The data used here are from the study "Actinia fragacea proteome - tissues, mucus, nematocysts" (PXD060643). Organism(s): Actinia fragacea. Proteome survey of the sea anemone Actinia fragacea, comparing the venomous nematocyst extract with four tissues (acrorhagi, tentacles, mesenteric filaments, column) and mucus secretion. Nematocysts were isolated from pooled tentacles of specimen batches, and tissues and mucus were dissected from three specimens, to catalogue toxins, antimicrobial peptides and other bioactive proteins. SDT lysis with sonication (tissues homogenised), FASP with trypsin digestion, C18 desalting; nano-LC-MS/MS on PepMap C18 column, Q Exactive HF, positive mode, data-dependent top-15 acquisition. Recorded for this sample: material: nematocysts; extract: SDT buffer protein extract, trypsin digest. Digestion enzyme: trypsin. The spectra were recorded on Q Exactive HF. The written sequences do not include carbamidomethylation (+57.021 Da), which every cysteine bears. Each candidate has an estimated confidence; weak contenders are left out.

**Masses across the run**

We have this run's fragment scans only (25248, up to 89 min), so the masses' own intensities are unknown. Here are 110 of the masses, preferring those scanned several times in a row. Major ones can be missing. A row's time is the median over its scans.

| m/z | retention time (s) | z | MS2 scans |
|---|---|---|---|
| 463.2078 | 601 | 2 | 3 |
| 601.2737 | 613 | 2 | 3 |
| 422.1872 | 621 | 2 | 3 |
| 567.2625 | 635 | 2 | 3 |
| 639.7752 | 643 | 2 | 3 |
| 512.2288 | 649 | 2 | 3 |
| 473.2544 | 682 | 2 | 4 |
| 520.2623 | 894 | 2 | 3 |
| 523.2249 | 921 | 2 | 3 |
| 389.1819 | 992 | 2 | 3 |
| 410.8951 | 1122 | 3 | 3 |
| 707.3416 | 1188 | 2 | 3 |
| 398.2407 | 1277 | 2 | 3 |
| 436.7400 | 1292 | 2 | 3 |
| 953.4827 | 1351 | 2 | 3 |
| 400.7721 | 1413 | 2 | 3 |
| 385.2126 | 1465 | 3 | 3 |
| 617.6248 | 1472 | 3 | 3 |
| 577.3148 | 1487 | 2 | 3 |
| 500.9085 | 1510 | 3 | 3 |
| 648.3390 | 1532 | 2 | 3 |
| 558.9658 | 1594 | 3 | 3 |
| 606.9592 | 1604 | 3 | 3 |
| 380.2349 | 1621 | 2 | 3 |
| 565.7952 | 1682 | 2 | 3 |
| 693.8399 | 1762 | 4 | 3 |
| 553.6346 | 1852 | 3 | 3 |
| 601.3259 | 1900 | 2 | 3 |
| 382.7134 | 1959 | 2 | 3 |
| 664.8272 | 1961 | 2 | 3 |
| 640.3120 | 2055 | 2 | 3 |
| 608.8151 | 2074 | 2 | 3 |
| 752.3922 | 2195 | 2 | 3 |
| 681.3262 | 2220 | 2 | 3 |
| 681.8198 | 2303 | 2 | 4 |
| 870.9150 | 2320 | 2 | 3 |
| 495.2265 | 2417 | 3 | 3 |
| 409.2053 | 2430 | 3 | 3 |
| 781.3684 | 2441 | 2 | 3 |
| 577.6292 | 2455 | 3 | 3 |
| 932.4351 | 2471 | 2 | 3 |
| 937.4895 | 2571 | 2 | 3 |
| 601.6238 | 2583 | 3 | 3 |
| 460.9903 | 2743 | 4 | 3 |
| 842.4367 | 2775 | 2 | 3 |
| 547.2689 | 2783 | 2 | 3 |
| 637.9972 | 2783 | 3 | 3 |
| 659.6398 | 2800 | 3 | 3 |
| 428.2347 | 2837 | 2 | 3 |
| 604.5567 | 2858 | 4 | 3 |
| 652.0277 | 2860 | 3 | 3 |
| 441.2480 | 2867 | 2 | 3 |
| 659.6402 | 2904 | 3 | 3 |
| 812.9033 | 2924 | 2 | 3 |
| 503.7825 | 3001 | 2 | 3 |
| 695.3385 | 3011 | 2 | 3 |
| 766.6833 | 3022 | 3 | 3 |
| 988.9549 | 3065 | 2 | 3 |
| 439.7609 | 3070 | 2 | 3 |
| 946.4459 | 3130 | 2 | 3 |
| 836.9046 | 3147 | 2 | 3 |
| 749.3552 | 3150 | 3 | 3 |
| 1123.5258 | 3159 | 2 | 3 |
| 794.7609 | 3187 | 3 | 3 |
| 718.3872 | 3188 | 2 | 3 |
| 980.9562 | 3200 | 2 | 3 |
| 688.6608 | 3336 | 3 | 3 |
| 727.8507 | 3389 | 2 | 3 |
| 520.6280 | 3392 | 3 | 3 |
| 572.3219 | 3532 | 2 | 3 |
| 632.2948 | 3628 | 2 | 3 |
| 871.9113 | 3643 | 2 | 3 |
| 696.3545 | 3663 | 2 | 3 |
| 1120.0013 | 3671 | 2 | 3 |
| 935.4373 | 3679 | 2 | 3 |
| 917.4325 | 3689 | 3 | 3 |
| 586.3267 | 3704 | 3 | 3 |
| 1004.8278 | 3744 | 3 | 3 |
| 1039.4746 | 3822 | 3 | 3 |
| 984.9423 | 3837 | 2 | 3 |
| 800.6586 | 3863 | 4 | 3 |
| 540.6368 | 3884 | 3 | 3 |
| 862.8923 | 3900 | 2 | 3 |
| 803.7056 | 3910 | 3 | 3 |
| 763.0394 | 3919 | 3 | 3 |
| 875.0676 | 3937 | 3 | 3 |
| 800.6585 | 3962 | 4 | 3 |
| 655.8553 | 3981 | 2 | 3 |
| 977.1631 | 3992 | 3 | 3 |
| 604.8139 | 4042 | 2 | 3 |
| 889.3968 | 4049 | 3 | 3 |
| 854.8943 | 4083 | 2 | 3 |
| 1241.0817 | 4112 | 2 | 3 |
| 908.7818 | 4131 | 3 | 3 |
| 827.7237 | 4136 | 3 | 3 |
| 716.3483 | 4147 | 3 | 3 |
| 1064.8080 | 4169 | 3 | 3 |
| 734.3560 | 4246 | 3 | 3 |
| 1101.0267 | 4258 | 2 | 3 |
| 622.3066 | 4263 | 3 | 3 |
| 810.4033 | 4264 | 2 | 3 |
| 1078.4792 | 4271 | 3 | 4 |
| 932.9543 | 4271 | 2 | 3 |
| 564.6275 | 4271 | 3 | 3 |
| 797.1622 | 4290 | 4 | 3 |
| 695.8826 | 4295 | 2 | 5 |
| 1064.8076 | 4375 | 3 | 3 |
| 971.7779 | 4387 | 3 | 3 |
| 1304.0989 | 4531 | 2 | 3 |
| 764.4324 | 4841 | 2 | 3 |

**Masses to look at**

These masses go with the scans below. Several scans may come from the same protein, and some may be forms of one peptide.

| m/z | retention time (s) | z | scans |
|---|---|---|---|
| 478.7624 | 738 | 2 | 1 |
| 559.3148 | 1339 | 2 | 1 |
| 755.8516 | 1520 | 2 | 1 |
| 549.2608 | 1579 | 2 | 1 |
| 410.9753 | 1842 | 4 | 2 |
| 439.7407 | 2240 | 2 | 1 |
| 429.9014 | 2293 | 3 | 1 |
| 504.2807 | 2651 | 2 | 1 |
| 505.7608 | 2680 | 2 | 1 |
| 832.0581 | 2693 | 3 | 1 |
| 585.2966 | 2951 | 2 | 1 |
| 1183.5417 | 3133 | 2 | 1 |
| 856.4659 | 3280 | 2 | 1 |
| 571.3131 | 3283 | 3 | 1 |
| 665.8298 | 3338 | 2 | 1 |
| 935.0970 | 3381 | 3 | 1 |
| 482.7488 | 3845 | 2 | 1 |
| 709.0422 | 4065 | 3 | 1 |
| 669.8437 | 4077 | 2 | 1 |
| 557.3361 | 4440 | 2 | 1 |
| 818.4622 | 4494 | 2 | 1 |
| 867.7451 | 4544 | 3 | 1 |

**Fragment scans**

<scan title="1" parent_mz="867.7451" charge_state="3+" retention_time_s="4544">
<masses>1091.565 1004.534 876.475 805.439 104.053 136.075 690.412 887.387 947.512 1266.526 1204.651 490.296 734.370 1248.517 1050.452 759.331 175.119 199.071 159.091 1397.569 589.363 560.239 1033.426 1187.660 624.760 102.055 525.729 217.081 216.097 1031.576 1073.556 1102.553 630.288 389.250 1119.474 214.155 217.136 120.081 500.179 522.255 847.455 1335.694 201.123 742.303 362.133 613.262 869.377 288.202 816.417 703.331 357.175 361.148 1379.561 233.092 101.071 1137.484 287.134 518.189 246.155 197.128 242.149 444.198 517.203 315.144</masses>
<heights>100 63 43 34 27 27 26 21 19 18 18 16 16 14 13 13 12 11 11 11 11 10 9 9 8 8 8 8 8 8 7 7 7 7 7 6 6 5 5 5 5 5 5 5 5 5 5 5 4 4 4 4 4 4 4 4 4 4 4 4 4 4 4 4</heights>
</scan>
Candidate: QIDCLEQYSEMISGAADTVTTLR - 99%
From: Uncharacterized protein LOC116289900 (LOC116289900, A0A6P8HAR1, Actinia tenebrosa)
Labelled peaks:
* 101.071 = a1
* 102.055 = immonium E
* 104.053 = immonium M
* 136.075 = immonium Y
* 175.119 = y1
* 199.071 = internal-SE-18
* 201.123 = internal-IS
* 214.155 = a2
* 216.097 = internal-SGA
* 217.081 = internal-SE
* 242.149 = b2
* 287.134 = internal-SGAA
* 288.202 = y2
* 357.175 = b3
* 389.250 = y3
* 490.296 = y4
* 500.179 = b4-17
* 517.203 = b4
* 518.189 = internal-DCLE
* 589.363 = y5
* 613.262 = b5-17
* 630.288 = b5
* 690.412 = y6
* 742.303 = b6-17
* 759.331 = b6
* 805.439 = y7
* 869.377 = b7-18
* 876.475 = y8
* 887.387 = b7
* 947.512 = y9
* 1004.534 = y10
* 1033.426 = b8-17
* 1050.452 = b8
* 1073.556 = y11-18
* 1091.565 = y11
* 1119.474 = b9-18
* 1137.484 = b9
* 1204.651 = y12
* 1248.517 = b10-18
* 1266.526 = b10
* 1335.694 = y13
* 1379.561 = b11-18
* 1397.569 = b11

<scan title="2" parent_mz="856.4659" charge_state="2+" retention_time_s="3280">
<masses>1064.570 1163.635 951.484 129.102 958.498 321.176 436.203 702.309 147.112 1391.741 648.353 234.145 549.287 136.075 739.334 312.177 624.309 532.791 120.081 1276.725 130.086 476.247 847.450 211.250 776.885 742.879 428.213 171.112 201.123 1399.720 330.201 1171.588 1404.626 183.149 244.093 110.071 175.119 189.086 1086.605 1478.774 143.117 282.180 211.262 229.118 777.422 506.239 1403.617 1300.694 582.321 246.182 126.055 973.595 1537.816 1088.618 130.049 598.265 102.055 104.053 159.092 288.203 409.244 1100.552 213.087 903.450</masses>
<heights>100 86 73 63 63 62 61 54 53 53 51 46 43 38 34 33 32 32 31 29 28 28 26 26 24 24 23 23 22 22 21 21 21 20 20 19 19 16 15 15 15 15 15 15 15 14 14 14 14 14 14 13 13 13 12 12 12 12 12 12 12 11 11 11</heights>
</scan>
Candidate: SAPRPDDVLIVIDSSK - 99%
From: Collagen alpha-1(XII) chain-like (LOC116295597, A0A6P8HVG4, Actinia tenebrosa)
Labelled peaks:
* 129.102 = y1-18
* 130.086 = y1-17
* 147.112 = y1
* 201.123 = internal-ID-28
* 213.087 = internal-PD
* 229.118 = internal-ID
* 234.145 = y2
* 321.176 = y3
* 436.203 = y4
* 476.247 = b9(2+)
* 532.791 = b10(2+)
* 549.287 = y5
* 582.321 = b11(2+)
* 624.309 = b6
* 648.353 = y6
* 739.334 = b7
* 777.422 = y14(2+)
* 847.450 = prec-18(2+)
* 951.484 = b9
* 973.595 = y9
* 1064.570 = b10
* 1088.618 = y10
* 1163.635 = b11
* 1276.725 = b12
* 1300.694 = y12
* 1391.741 = b13
* 1478.774 = b14

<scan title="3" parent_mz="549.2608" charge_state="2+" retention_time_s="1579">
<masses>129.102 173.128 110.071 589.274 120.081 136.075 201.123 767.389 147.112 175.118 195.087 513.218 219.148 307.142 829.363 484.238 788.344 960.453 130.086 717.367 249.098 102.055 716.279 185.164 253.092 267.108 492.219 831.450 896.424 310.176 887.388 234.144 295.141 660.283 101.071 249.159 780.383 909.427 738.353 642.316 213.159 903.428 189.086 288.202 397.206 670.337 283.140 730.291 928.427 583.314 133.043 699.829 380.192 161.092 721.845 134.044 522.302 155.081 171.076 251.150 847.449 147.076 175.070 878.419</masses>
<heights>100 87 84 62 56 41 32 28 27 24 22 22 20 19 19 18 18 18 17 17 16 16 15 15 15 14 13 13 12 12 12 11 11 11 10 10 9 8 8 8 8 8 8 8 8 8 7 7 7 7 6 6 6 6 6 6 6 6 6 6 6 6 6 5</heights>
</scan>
Candidate: HGGGGFFQYK - 99%
From: Eukaryotic translation initiation factor 3 subunit C (LOC116296209, A0A6P8I552, Actinia tenebrosa)
Labelled peaks:
* 101.071 = immonium Q
* 110.071 = immonium H
* 120.081 = immonium F
* 129.102 = y1-18
* 130.086 = y1-17
* 136.075 = immonium Y
* 147.112 = y1
* 195.087 = b2
* 310.176 = y2
* 513.218 = b6
* 660.283 = b7
* 788.344 = b8
* 903.428 = y8
* 960.453 = y9

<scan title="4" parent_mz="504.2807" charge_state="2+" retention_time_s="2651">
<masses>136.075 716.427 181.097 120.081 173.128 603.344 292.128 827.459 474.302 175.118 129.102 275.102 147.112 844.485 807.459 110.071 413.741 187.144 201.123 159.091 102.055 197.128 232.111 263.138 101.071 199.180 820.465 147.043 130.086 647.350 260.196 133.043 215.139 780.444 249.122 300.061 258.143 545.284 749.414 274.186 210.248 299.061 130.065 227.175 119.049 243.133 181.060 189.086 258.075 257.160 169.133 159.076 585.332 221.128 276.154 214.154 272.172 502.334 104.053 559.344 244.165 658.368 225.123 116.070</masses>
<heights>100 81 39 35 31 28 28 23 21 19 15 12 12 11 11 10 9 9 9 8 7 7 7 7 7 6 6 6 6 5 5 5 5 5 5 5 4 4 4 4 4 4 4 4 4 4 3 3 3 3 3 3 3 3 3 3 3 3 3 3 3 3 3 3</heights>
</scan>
Candidate: YQLESLVR - 99%
From: Carnitine O-acetyltransferase-like (LOC116290208, A0A6P8HKE6, Actinia tenebrosa)
Labelled peaks:
* 101.071 = immonium Q
* 102.055 = immonium E
* 136.075 = immonium Y
* 173.128 = internal-SL-28
* 175.118 = y1
* 201.123 = internal-SL
* 215.139 = internal-LE-28
* 225.123 = internal-LE-18
* 243.133 = internal-LE
* 257.160 = y2-17
* 274.186 = y2
* 275.102 = b2-17
* 292.128 = b2
* 413.741 = y7-18(2+)
* 474.302 = y4
* 585.332 = y5-18
* 603.344 = y5
* 716.427 = y6
* 827.459 = y7-17
* 844.485 = y7

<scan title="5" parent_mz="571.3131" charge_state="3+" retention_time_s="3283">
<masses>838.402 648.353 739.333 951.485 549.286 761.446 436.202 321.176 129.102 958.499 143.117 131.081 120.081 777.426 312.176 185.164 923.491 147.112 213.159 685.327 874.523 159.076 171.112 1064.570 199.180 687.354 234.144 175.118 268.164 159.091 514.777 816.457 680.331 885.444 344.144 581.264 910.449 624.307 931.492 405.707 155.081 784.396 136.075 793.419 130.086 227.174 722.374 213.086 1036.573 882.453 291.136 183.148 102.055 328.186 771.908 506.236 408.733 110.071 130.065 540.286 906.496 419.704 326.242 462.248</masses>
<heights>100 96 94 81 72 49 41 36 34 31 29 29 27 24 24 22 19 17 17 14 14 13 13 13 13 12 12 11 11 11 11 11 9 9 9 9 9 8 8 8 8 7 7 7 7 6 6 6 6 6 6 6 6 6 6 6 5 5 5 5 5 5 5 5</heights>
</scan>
Same neutral mass as scan 2, at another charge and at about the same time. Shared peaks include scan 2's b10, y1, y2, y3, y4, y5, y6 and y14(2+).
Candidate: SAPRPDDVLIVIDSSK - 99%
From: Collagen alpha-1(XII) chain-like (LOC116295597, A0A6P8HVG4, Actinia tenebrosa)
Labelled peaks:
* 129.102 = y1-18
* 130.086 = y1-17
* 131.081 = a2
* 147.112 = y1
* 159.076 = b2
* 185.164 = internal-VL-28
* 199.180 = internal-LI-28
* 213.086 = internal-PD
* 213.159 = internal-VL
* 227.174 = internal-LI
* 234.144 = y2
* 321.176 = y3
* 326.242 = internal-VLI
* 328.186 = internal-DVL
* 419.704 = b8(2+)
* 436.202 = y4
* 549.286 = y5
* 581.264 = internal-PRPDD
* 624.307 = b6
* 648.353 = y6
* 680.331 = internal-PRPDDV
* 739.333 = b7
* 777.426 = y14(2+)
* 838.402 = b8
* 874.523 = y8
* 923.491 = a9
* 951.485 = b9
* 1036.573 = a10
* 1064.570 = b10

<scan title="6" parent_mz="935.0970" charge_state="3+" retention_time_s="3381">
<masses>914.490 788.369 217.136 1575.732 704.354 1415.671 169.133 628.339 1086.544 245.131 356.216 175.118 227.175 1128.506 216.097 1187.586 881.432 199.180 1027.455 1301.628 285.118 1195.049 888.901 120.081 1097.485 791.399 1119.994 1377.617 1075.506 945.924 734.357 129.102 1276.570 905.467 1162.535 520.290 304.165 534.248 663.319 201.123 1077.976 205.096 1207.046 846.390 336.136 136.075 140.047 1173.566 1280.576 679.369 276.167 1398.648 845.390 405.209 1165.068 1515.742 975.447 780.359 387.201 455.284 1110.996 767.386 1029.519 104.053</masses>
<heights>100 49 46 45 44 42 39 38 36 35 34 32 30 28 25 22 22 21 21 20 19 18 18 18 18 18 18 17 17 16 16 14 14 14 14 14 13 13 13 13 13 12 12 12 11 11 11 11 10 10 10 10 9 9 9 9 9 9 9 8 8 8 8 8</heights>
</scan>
Candidate: LMFGVTTYNSNPTTNSGHFASCLQR - 90%
From: Carnitine O-acetyltransferase-like (LOC116290208, A0A6P8HKE6, Actinia tenebrosa)
Labelled peaks:
* 104.053 = immonium M
* 120.081 = immonium F
* 136.075 = immonium Y
* 175.118 = y1
* 217.136 = a2
* 245.131 = b2
* 304.165 = internal-FGV
* 336.136 = internal-MFG
* 405.209 = internal-FGVT
* 663.319 = y5
* 734.357 = y6
* 788.369 = y14(2+)
* 845.390 = y15(2+)
* 881.432 = y7
* 888.901 = y16(2+)
* 945.924 = y17(2+)
* 1027.455 = y18(2+)
* 1075.506 = y9
* 1077.976 = y19(2+)
* 1097.485 = b10-17
* 1119.994 = y20-17(2+)
* 1128.506 = y20(2+)
* 1162.535 = y10
* 1276.570 = y11
* 1377.617 = y12
* 1575.732 = y14

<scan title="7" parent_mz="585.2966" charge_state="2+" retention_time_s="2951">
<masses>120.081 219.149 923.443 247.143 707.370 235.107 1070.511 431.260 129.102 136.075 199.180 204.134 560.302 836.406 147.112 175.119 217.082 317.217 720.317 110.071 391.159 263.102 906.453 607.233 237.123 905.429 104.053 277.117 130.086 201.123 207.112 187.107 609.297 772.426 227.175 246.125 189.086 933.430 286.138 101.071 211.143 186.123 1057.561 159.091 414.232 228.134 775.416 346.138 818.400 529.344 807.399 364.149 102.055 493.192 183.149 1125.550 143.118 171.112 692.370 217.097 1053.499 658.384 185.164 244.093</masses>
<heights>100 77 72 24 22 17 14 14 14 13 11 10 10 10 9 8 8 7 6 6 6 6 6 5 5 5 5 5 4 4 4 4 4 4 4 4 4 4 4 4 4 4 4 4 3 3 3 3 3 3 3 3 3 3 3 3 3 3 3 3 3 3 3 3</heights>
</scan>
Candidate: VFSEFENLGK - 99%
From: Eukaryotic translation initiation factor 3 subunit C (LOC116296209, A0A6P8I552, Actinia tenebrosa)
Labelled peaks:
* 102.055 = immonium E
* 120.081 = immonium F
* 129.102 = y1-18
* 130.086 = y1-17
* 143.118 = internal-LG-28
* 147.112 = y1
* 171.112 = internal-LG
* 186.123 = y2-18
* 187.107 = y2-17
* 189.086 = internal-SE-28
* 204.134 = y2
* 207.112 = internal-FS-28
* 217.082 = internal-SE
* 217.097 = internal-FS-18
* 219.149 = a2
* 228.134 = internal-NL
* 235.107 = internal-FS
* 244.093 = internal-EN
* 247.143 = b2
* 277.117 = internal-EF
* 317.217 = y3
* 346.138 = internal-FSE-18
* 364.149 = internal-FSE
* 391.159 = internal-FEN
* 414.232 = y4-17
* 431.260 = y4
* 493.192 = internal-SEFE
* 560.302 = y5
* 707.370 = y6
* 818.400 = y7-18
* 836.406 = y7
* 905.429 = y8-18
* 923.443 = y8
* 1070.511 = y9

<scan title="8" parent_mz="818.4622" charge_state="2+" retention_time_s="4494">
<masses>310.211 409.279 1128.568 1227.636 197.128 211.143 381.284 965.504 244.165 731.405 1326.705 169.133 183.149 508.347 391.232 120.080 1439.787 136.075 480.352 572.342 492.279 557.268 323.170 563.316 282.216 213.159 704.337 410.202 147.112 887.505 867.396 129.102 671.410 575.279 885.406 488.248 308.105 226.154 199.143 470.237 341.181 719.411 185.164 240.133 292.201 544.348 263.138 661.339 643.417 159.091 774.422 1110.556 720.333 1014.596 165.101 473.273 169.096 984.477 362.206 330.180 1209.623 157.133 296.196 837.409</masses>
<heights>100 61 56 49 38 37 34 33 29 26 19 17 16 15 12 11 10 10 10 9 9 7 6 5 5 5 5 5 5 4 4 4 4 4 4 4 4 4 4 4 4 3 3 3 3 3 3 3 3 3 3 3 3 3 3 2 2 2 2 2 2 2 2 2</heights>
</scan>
Candidate: VPLVVYFSPAATFPK - 99%
From: Carnitine O-acetyltransferase-like (LOC116290208, A0A6P8HKE6, Actinia tenebrosa)
Labelled peaks:
* 120.080 = immonium F
* 129.102 = y1-18
* 136.075 = immonium Y
* 147.112 = y1
* 169.096 = internal-PA
* 169.133 = a2
* 183.149 = internal-PL-28
* 185.164 = internal-LV-28
* 197.128 = b2
* 199.143 = internal-VV
* 211.143 = internal-PL
* 213.159 = internal-LV
* 226.154 = y2-18
* 240.133 = internal-PAA
* 244.165 = y2
* 263.138 = internal-VY
* 282.216 = a3
* 292.201 = b3-18
* 310.211 = b3
* 341.181 = internal-PAAT
* 362.206 = internal-VVY
* 381.284 = a4
* 391.232 = y3
* 409.279 = b4
* 480.352 = a5
* 488.248 = internal-PAATF
* 492.279 = y4
* 508.347 = b5
* 563.316 = y5
* 572.342 = internal-PLVVY
* 643.417 = a6
* 671.410 = b6
* 719.411 = internal-PLVVYF
* 731.405 = y7
* 887.505 = b8-18
* 965.504 = y9
* 1110.556 = y10-18
* 1128.568 = y10
* 1209.623 = y11-18
* 1227.636 = y11
* 1326.705 = y12
* 1439.787 = y13

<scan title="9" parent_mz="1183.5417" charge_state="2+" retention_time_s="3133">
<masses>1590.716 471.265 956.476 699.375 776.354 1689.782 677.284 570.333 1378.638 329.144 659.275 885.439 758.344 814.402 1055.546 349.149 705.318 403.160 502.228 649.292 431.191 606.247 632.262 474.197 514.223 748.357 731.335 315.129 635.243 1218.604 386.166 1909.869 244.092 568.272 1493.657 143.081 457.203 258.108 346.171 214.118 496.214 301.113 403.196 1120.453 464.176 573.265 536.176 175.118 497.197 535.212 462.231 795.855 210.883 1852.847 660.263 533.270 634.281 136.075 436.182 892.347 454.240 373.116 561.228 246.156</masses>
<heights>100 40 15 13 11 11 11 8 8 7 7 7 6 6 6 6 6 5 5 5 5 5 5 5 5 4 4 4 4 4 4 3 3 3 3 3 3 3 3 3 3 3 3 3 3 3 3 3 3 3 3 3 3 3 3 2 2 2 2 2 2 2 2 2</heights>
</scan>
Candidate: AAADQGYVPDCYVAADEVPQAR - 99%
From: Uncharacterized protein LOC116289900 (LOC116289900, A0A6P8HAR1, Actinia tenebrosa)
Labelled peaks:
* 136.075 = immonium Y
* 143.081 = b2
* 175.118 = y1
* 214.118 = b3
* 244.092 = internal-DQ
* 246.156 = y2
* 258.108 = internal-AAD
* 301.113 = internal-DQG
* 315.129 = internal-ADQ
* 329.144 = b4
* 349.149 = internal-QGY
* 373.116 = internal-PDC
* 386.166 = internal-AADQ
* 454.240 = y4-17
* 457.203 = b5
* 464.176 = internal-DQGY
* 471.265 = y4
* 496.214 = b6-18
* 497.197 = b6-17
* 514.223 = b6
* 536.176 = internal-PDCY
* 570.333 = y5
* 635.243 = internal-PDCYV
* 649.292 = a7
* 659.275 = b7-18
* 660.263 = b7-17
* 677.284 = b7
* 699.375 = y6
* 748.357 = a8
* 758.344 = b8-18
* 776.354 = b8
* 795.855 = y14(2+)
* 814.402 = y7
* 885.439 = y8
* 956.476 = y9
* 1055.546 = y10
* 1218.604 = y11
* 1378.638 = y12
* 1493.657 = y13
* 1590.716 = y14
* 1689.782 = y15
* 1852.847 = y16
* 1909.869 = y17

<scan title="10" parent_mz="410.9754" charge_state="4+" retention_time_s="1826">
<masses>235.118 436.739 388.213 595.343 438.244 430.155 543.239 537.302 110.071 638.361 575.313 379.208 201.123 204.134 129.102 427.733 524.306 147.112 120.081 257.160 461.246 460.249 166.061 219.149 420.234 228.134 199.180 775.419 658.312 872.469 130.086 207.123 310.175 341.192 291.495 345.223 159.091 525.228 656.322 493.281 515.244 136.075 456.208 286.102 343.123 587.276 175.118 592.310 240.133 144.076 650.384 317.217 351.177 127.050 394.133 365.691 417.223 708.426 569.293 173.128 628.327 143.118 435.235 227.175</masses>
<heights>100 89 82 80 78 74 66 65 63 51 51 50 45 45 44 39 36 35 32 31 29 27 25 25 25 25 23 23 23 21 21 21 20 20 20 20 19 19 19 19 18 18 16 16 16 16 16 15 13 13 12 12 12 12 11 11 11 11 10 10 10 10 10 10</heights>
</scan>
Candidate: no reliable match

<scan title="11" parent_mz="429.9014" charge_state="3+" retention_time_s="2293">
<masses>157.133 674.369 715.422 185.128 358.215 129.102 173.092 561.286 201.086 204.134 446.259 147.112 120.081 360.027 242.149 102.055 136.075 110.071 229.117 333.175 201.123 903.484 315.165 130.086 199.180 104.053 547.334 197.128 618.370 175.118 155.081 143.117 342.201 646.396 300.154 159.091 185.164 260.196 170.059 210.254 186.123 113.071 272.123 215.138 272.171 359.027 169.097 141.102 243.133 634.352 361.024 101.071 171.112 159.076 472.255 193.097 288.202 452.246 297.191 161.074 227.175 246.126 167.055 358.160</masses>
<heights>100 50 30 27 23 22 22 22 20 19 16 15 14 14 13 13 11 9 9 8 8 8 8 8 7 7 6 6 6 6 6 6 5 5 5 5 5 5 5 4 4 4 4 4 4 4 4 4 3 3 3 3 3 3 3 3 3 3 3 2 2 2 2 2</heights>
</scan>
Candidate: AEAIGMPAFKPR - 99%
From: receptor protein-tyrosine kinase (LOC116297618, A0A6P8I1S7, Actinia tenebrosa)
Labelled peaks:
* 102.055 = immonium E
* 104.053 = immonium M
* 120.081 = immonium F
* 173.092 = a2
* 175.118 = y1
* 201.086 = b2
* 242.149 = internal-AIG
* 272.123 = b3
* 272.171 = y2
* 358.215 = y6(2+)
* 452.246 = y8(2+)
* 547.334 = y4
* 618.370 = y5
* 715.422 = y6
* 903.484 = y8

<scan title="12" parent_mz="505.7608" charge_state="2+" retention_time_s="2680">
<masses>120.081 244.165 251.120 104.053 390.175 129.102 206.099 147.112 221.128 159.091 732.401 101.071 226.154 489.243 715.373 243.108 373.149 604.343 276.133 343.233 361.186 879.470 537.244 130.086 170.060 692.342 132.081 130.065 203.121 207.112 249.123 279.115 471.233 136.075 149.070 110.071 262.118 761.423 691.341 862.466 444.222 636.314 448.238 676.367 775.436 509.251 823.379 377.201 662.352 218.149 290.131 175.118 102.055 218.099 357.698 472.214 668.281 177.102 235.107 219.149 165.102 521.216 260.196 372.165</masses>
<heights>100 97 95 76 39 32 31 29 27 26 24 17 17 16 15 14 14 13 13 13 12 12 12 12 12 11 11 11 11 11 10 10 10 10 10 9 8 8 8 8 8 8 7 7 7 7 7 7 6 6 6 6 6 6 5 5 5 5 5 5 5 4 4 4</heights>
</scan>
Candidate: MFQNFVPK - 99%
From: Uncharacterized protein LOC116289900 (LOC116289900, A0A6P8HAR1, Actinia tenebrosa)
Labelled peaks:
* 101.071 = immonium Q
* 104.053 = immonium M
* 120.081 = immonium F
* 129.102 = y1-18
* 130.086 = y1-17
* 147.112 = y1
* 226.154 = y2-18
* 243.108 = internal-QN
* 244.165 = y2
* 251.120 = a2
* 262.118 = internal-NF
* 276.133 = internal-FQ
* 279.115 = b2
* 343.233 = y3
* 361.186 = internal-NFV
* 390.175 = internal-FQN
* 489.243 = internal-QNFV
* 521.216 = b4
* 537.244 = internal-FQNF
* 604.343 = y5
* 668.281 = b5
* 715.373 = y6-17
* 732.401 = y6
* 879.470 = y7

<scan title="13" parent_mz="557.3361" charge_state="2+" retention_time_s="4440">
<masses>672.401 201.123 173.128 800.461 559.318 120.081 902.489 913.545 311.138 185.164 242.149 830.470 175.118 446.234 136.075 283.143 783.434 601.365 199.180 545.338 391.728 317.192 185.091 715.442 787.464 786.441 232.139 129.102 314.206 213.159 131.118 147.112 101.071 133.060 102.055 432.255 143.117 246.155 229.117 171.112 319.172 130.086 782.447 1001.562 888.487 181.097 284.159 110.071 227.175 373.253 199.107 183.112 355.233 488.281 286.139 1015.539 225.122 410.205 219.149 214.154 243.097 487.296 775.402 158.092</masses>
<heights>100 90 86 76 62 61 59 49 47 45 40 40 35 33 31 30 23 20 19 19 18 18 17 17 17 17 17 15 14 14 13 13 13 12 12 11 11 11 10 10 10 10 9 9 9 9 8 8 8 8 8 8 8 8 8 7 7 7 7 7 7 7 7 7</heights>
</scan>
Candidate: SLLQLLEAAR - 99%
From: Tripartite motif-containing protein 2-like (LOC116298503, A0A6P8I697, Actinia tenebrosa)
Labelled peaks:
* 101.071 = immonium Q
* 102.055 = immonium E
* 158.092 = y1-17
* 173.128 = a2
* 175.118 = y1
* 183.112 = b2-18
* 199.180 = internal-LL-28
* 201.123 = b2
* 214.154 = internal-LQ-28
* 227.175 = internal-LL
* 242.149 = internal-LQ
* 246.155 = y2
* 314.206 = b3
* 317.192 = y3
* 355.233 = internal-LLQ
* 391.728 = y7-18(2+)
* 446.234 = y4
* 559.318 = y5
* 672.401 = y6
* 782.447 = y7-18
* 783.434 = y7-17
* 800.461 = y7
* 913.545 = y8

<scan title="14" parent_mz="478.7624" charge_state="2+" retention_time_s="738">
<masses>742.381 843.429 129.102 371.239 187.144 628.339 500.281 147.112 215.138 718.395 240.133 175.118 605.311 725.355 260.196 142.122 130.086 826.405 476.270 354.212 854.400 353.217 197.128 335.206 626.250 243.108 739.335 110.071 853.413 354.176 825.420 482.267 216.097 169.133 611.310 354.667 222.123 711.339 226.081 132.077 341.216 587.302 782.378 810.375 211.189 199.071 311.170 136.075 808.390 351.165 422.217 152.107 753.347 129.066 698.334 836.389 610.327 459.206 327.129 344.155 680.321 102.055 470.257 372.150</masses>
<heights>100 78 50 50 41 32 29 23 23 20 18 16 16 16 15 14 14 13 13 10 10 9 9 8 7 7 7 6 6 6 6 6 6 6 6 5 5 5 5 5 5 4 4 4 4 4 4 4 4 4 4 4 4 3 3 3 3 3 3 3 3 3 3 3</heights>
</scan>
Candidate: ITNQEPVR - 99%
From: Uncharacterized protein LOC116289900 (LOC116289900, A0A6P8HAR1, Actinia tenebrosa)
Labelled peaks:
* 102.055 = immonium E
* 175.118 = y1
* 187.144 = a2
* 197.128 = b2-18
* 215.138 = b2
* 216.097 = internal-TN
* 243.108 = internal-NQ
* 311.170 = b3-18
* 344.155 = internal-TNQ
* 354.212 = y3-17
* 371.239 = y3
* 372.150 = internal-NQE
* 422.217 = y7(2+)
* 482.267 = y4-18
* 500.281 = y4
* 610.327 = y5-18
* 611.310 = y5-17
* 628.339 = y5
* 725.355 = y6-17
* 742.381 = y6
* 825.420 = y7-18
* 826.405 = y7-17
* 843.429 = y7

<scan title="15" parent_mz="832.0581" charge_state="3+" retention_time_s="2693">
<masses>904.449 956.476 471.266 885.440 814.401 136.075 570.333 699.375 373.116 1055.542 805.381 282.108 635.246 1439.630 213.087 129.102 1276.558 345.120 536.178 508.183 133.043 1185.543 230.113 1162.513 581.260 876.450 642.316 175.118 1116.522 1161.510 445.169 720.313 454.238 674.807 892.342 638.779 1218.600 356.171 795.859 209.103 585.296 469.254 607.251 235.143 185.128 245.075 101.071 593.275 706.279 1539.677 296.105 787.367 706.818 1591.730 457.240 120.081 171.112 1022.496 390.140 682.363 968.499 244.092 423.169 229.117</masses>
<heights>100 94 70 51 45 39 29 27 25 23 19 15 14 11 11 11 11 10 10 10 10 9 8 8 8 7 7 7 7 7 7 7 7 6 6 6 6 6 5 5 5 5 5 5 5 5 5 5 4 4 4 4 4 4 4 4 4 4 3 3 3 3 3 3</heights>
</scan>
Compared with scan 9, the neutral mass is about 128.08 Da heavier. Shared peaks include scan 9's y5, y6, y7, y8, y9, y10, y11 and y14(2+). Moved by the same mass: that scan's b4 to 457.240 (b5 here), b5 to 585.296 (b6 here), b6 to 642.316 (b7 here), b7 to 805.381 (b8 here), b8 to 904.449 (b9 here).
Candidate: KAAADQGYVPDCYVAADEVPQAR - 99%
From: Uncharacterized protein LOC116289900 (LOC116289900, A0A6P8HAR1, Actinia tenebrosa)
Labelled peaks:
* 101.071 = immonium Q
* 133.043 = immonium C(cam)
* 136.075 = immonium Y
* 171.112 = internal-VA
* 175.118 = y1
* 213.087 = internal-PD
* 229.117 = internal-EV
* 244.092 = internal-DQ
* 245.075 = internal-DE
* 373.116 = internal-PDC
* 423.169 = internal-CYV
* 454.238 = y4-17
* 457.240 = b5
* 471.266 = y4
* 536.178 = internal-PDCY
* 570.333 = y5
* 585.296 = b6
* 635.246 = internal-PDCYV
* 638.779 = b12(2+)
* 642.316 = b7
* 699.375 = y6
* 706.279 = internal-PDCYVA
* 720.313 = b13(2+)
* 787.367 = b8-18
* 795.859 = y14(2+)
* 805.381 = b8
* 814.401 = y7
* 876.450 = a9
* 885.440 = y8
* 904.449 = b9
* 956.476 = y9
* 1055.542 = y10
* 1116.522 = b11
* 1218.600 = y11
* 1276.558 = b12
* 1439.630 = b13

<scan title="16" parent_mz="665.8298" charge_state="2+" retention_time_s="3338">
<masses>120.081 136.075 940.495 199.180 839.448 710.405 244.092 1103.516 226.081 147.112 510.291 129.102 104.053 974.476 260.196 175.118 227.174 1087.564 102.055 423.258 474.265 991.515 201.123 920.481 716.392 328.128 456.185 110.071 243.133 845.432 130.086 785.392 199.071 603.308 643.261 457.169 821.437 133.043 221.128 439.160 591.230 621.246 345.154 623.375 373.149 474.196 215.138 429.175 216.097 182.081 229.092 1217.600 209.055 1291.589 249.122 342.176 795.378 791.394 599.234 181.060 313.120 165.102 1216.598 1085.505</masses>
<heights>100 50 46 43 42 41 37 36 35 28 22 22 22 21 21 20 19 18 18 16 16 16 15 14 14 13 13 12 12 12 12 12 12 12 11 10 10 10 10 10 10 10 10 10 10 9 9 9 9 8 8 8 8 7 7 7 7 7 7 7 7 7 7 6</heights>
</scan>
Candidate: ENFTESLSYLK - 99%
From: Carnitine O-acetyltransferase-like (LOC116290208, A0A6P8HKE6, Actinia tenebrosa)
Labelled peaks:
* 102.055 = a1
* 120.081 = immonium F
* 129.102 = y1-18
* 130.086 = y1-17
* 136.075 = immonium Y
* 147.112 = y1
* 201.123 = internal-SL
* 216.097 = a2
* 221.128 = internal-FT-28
* 226.081 = b2-18
* 244.092 = b2
* 249.122 = internal-FT
* 260.196 = y2
* 373.149 = b3-18
* 423.258 = y3
* 474.196 = b4-18
* 510.291 = y4
* 621.246 = b5
* 623.375 = y5
* 710.405 = y6
* 821.437 = y7-18
* 839.448 = y7
* 940.495 = y8
* 1087.564 = y9

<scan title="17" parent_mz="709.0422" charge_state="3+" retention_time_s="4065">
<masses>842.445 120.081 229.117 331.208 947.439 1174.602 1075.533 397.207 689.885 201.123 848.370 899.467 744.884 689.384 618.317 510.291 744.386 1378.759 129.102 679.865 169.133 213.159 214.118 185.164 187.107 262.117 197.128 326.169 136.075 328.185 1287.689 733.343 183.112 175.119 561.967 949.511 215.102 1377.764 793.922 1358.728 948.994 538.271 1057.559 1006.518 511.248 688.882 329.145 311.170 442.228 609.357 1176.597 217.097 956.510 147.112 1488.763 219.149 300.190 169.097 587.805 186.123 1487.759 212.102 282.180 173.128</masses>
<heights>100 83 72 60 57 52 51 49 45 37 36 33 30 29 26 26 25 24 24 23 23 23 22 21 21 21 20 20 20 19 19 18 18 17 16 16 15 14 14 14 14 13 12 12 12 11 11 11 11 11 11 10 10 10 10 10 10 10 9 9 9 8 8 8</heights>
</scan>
Candidate: LDVNPVEAIVKVDDTADGVR - 99%
From: Uncharacterized protein LOC116289900 (LOC116289900, A0A6P8HAR1, Actinia tenebrosa)
Labelled peaks:
* 169.133 = internal-PV-28
* 175.119 = y1
* 185.164 = internal-IV-28
* 186.123 = internal-VN-28
* 187.107 = internal-DV-28
* 197.128 = internal-PV
* 201.123 = a2
* 212.102 = internal-NP
* 213.159 = internal-IV
* 214.118 = internal-VN
* 215.102 = internal-DV
* 229.117 = b2
* 300.190 = a3
* 311.170 = internal-VNP
* 326.169 = internal-PVE
* 328.185 = b3
* 329.145 = internal-DVN
* 331.208 = y3
* 397.207 = internal-PVEA
* 442.228 = b4
* 510.291 = internal-PVEAI
* 538.271 = y10(2+)
* 587.805 = y11(2+)
* 609.357 = internal-PVEAIV
* 618.317 = y6
* 679.865 = y13(2+)
* 733.343 = y7
* 744.386 = y14(2+)
* 744.884 = y14(2+) M+1
* 793.922 = y15(2+)
* 842.445 = y16(2+)
* 848.370 = y8
* 899.467 = y17(2+)
* 947.439 = y9
* 948.994 = y18(2+)
* 1006.518 = y19(2+)
* 1075.533 = y10
* 1174.602 = y11
* 1287.689 = y12
* 1358.728 = y13
* 1487.759 = y14
* 1488.763 = y14 M+1

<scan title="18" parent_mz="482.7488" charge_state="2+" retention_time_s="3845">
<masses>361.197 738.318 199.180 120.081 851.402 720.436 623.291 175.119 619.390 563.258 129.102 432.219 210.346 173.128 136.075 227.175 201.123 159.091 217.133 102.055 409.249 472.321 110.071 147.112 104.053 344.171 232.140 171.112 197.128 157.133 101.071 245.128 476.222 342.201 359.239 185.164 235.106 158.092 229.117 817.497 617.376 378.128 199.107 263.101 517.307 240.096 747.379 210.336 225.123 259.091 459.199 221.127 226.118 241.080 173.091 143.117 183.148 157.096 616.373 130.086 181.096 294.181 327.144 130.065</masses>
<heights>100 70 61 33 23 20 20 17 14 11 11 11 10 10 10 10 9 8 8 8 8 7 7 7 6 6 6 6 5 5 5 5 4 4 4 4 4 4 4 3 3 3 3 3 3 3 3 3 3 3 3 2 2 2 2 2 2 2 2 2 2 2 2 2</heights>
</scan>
Candidate: LLDFDWR - 99%
From: COMM domain-containing protein 9-like (LOC116302810, A0A6P8ING5, Actinia tenebrosa)
Labelled peaks:
* 120.081 = immonium F
* 158.092 = y1-17
* 159.091 = immonium W
* 175.119 = y1
* 199.180 = a2
* 201.123 = internal-LD-28
* 227.175 = b2
* 229.117 = internal-LD
* 235.106 = internal-DF-28
* 263.101 = internal-DF
* 342.201 = b3
* 344.171 = y2-17
* 361.197 = y2
* 378.128 = internal-DFD
* 459.199 = y3-17
* 476.222 = y3
* 623.291 = y4
* 738.318 = y5
* 851.402 = y6

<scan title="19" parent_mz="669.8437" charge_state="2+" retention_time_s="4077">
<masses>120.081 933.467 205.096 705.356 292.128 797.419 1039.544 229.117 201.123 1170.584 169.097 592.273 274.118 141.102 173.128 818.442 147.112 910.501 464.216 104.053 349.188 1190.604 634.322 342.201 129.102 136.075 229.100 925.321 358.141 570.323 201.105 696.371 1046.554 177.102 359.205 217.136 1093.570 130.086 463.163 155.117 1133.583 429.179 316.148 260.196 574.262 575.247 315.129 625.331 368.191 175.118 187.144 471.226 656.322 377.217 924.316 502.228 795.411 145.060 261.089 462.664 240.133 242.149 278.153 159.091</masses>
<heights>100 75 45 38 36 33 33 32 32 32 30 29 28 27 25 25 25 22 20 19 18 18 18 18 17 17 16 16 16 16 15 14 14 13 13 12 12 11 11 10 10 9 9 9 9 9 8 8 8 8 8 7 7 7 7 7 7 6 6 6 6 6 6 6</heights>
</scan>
Candidate: APMELTASMFLK - 99%
From: Eukaryotic translation initiation factor 3 subunit C (LOC116296209, A0A6P8I552, Actinia tenebrosa)
Labelled peaks:
* 104.053 = immonium M
* 120.081 = immonium F
* 129.102 = y1-18
* 130.086 = y1-17
* 141.102 = a2
* 147.112 = y1
* 169.097 = b2
* 260.196 = y2
* 358.141 = internal-PME
* 429.179 = b4
* 471.226 = internal-PMEL
* 625.331 = y5
* 634.322 = y11(2+)
* 696.371 = y6
* 797.419 = y7
* 910.501 = y8
* 1039.544 = y9
* 1170.584 = y10

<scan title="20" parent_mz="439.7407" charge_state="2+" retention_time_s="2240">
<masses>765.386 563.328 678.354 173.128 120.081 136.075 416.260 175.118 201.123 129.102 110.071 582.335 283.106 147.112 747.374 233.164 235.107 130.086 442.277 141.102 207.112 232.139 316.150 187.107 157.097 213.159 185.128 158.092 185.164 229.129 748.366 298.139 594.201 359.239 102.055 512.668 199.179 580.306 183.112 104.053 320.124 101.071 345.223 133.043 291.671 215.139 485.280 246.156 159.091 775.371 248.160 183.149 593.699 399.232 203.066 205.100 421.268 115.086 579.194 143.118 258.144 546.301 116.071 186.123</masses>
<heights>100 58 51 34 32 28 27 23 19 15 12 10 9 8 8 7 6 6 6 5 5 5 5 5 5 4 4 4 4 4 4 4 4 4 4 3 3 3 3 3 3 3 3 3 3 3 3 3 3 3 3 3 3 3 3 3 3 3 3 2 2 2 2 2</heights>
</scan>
Candidate: ISDFGLAR - 65%; LSDFGLAR - 30%
From: receptor protein-tyrosine kinase (LOC116297618, A0A6P8I1S7, Actinia tenebrosa)
Labelled peaks (top candidate):
* 120.081 = immonium F
* 158.092 = y1-17
* 173.128 = a2
* 175.118 = y1
* 183.112 = b2-18
* 185.128 = internal-LA
* 201.123 = b2
* 203.066 = internal-SD
* 229.129 = y2-17
* 246.156 = y2
* 298.139 = b3-18
* 316.150 = b3
* 320.124 = internal-DFG
* 359.239 = y3
* 399.232 = y4-17
* 416.260 = y4
* 546.301 = y5-17
* 563.328 = y5
* 678.354 = y6
* 747.374 = y7-18
* 748.366 = y7-17
* 765.386 = y7

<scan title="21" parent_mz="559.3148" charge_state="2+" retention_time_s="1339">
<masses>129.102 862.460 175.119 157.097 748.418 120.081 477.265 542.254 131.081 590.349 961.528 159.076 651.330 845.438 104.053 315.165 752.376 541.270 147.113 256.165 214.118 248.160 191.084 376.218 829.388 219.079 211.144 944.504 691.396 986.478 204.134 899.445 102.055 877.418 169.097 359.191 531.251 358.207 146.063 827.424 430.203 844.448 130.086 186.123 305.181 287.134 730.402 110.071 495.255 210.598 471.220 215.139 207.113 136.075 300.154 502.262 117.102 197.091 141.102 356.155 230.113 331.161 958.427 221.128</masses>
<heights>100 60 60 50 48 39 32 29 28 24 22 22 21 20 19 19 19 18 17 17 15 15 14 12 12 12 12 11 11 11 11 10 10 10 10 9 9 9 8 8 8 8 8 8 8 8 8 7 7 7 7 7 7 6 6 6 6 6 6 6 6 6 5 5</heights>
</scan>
Candidate: no confident match

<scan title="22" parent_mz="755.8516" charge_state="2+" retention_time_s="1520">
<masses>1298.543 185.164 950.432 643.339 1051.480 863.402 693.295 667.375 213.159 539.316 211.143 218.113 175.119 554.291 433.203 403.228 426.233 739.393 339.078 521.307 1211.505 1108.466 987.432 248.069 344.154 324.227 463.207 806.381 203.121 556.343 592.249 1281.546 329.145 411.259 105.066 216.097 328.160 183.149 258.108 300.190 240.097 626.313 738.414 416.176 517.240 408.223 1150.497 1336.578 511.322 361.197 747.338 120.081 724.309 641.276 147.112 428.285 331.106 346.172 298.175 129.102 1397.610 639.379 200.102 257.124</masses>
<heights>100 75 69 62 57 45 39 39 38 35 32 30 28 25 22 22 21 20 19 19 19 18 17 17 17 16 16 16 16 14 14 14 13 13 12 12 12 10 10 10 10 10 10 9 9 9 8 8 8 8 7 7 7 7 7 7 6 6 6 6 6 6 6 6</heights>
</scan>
Candidate: FGRYPNEEDVER - 90%
From: Uncharacterized protein LOC116289900 (LOC116289900, A0A6P8HAR1, Actinia tenebrosa)
Labelled peaks:
* 120.081 = immonium F
* 175.119 = y1
* 361.197 = b3
* 403.228 = y3
* 747.338 = prec-17(2+)
* 987.432 = y8
* 1108.466 = b9
* 1150.497 = y9
* 1336.578 = b11

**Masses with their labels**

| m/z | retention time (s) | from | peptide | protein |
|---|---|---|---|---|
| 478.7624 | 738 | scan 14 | ITNQEPVR | Uncharacterized protein LOC116289900 (A0A6P8HAR1) |
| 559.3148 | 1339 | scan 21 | not assigned | - |
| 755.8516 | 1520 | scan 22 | FGRYPNEEDVER | Uncharacterized protein LOC116289900 (A0A6P8HAR1) |
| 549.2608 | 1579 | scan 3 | HGGGGFFQYK | Eukaryotic translation initiation factor 3 subunit C (A0A6P8I552) |
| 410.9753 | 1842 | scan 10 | not assigned | - |
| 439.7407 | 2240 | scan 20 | ISDFGLAR (I or L uncertain) | receptor protein-tyrosine kinase (A0A6P8I1S7) |
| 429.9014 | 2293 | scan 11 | AEAIGMPAFKPR | receptor protein-tyrosine kinase (A0A6P8I1S7) |
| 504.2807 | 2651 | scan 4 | YQLESLVR | Carnitine O-acetyltransferase-like (A0A6P8HKE6) |
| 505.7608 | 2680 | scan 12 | MFQNFVPK | Uncharacterized protein LOC116289900 (A0A6P8HAR1) |
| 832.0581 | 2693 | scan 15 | KAAADQGYVPDCYVAADEVPQAR | Uncharacterized protein LOC116289900 (A0A6P8HAR1) |
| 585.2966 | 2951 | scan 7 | VFSEFENLGK | Eukaryotic translation initiation factor 3 subunit C (A0A6P8I552) |
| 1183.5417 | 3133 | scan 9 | AAADQGYVPDCYVAADEVPQAR | Uncharacterized protein LOC116289900 (A0A6P8HAR1) |
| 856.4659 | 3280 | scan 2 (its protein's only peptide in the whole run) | SAPRPDDVLIVIDSSK | Collagen alpha-1(XII) chain-like (A0A6P8HVG4) (rests on one peptide) |
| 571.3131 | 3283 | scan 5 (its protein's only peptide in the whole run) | SAPRPDDVLIVIDSSK | Collagen alpha-1(XII) chain-like (A0A6P8HVG4) (rests on one peptide) |
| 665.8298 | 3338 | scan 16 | ENFTESLSYLK | Carnitine O-acetyltransferase-like (A0A6P8HKE6) |
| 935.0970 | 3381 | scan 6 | LMFGVTTYNSNPTTNSGHFASCLQR | Carnitine O-acetyltransferase-like (A0A6P8HKE6) |
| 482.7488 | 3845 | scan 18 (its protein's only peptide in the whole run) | LLDFDWR | COMM domain-containing protein 9-like (A0A6P8ING5) (rests on one peptide) |
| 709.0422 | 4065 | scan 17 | LDVNPVEAIVKVDDTADGVR | Uncharacterized protein LOC116289900 (A0A6P8HAR1) |
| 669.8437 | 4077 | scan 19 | APMELTASMFLK | Eukaryotic translation initiation factor 3 subunit C (A0A6P8I552) |
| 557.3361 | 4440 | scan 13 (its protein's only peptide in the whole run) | SLLQLLEAAR | Tripartite motif-containing protein 2-like (A0A6P8I697) (rests on one peptide) |
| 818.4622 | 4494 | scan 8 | VPLVVYFSPAATFPK | Carnitine O-acetyltransferase-like (A0A6P8HKE6) |
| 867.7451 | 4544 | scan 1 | QIDCLEQYSEMISGAADTVTTLR | Uncharacterized protein LOC116289900 (A0A6P8HAR1) |

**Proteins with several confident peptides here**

- Scans 1, 9, 12, 14, 15, 17 and 22: 7 peptides of Uncharacterized protein LOC116289900 (LOC116289900, A0A6P8HAR1, Actinia tenebrosa). These scans cover residues 124-131, 138-180, 203-225 and 238-257 of its 334 residues.
- Scans 3, 7 and 19: 3 peptides of Eukaryotic translation initiation factor 3 subunit C (LOC116296209, A0A6P8I552, Actinia tenebrosa). These scans cover residues 77-86, 235-246 and 868-877 of its 895 residues.
- Scans 4, 6, 8 and 16: 4 peptides of Carnitine O-acetyltransferase-like (LOC116290208, A0A6P8HKE6, Actinia tenebrosa). These scans cover residues 133-158, 424-431 and 611-635 of its 649 residues.
- Scans 11 and 20: 2 peptides of receptor protein-tyrosine kinase (LOC116297618, A0A6P8I1S7, Actinia tenebrosa). These scans cover residues 1206-1217 and 1379-1386 of its 2972 residues.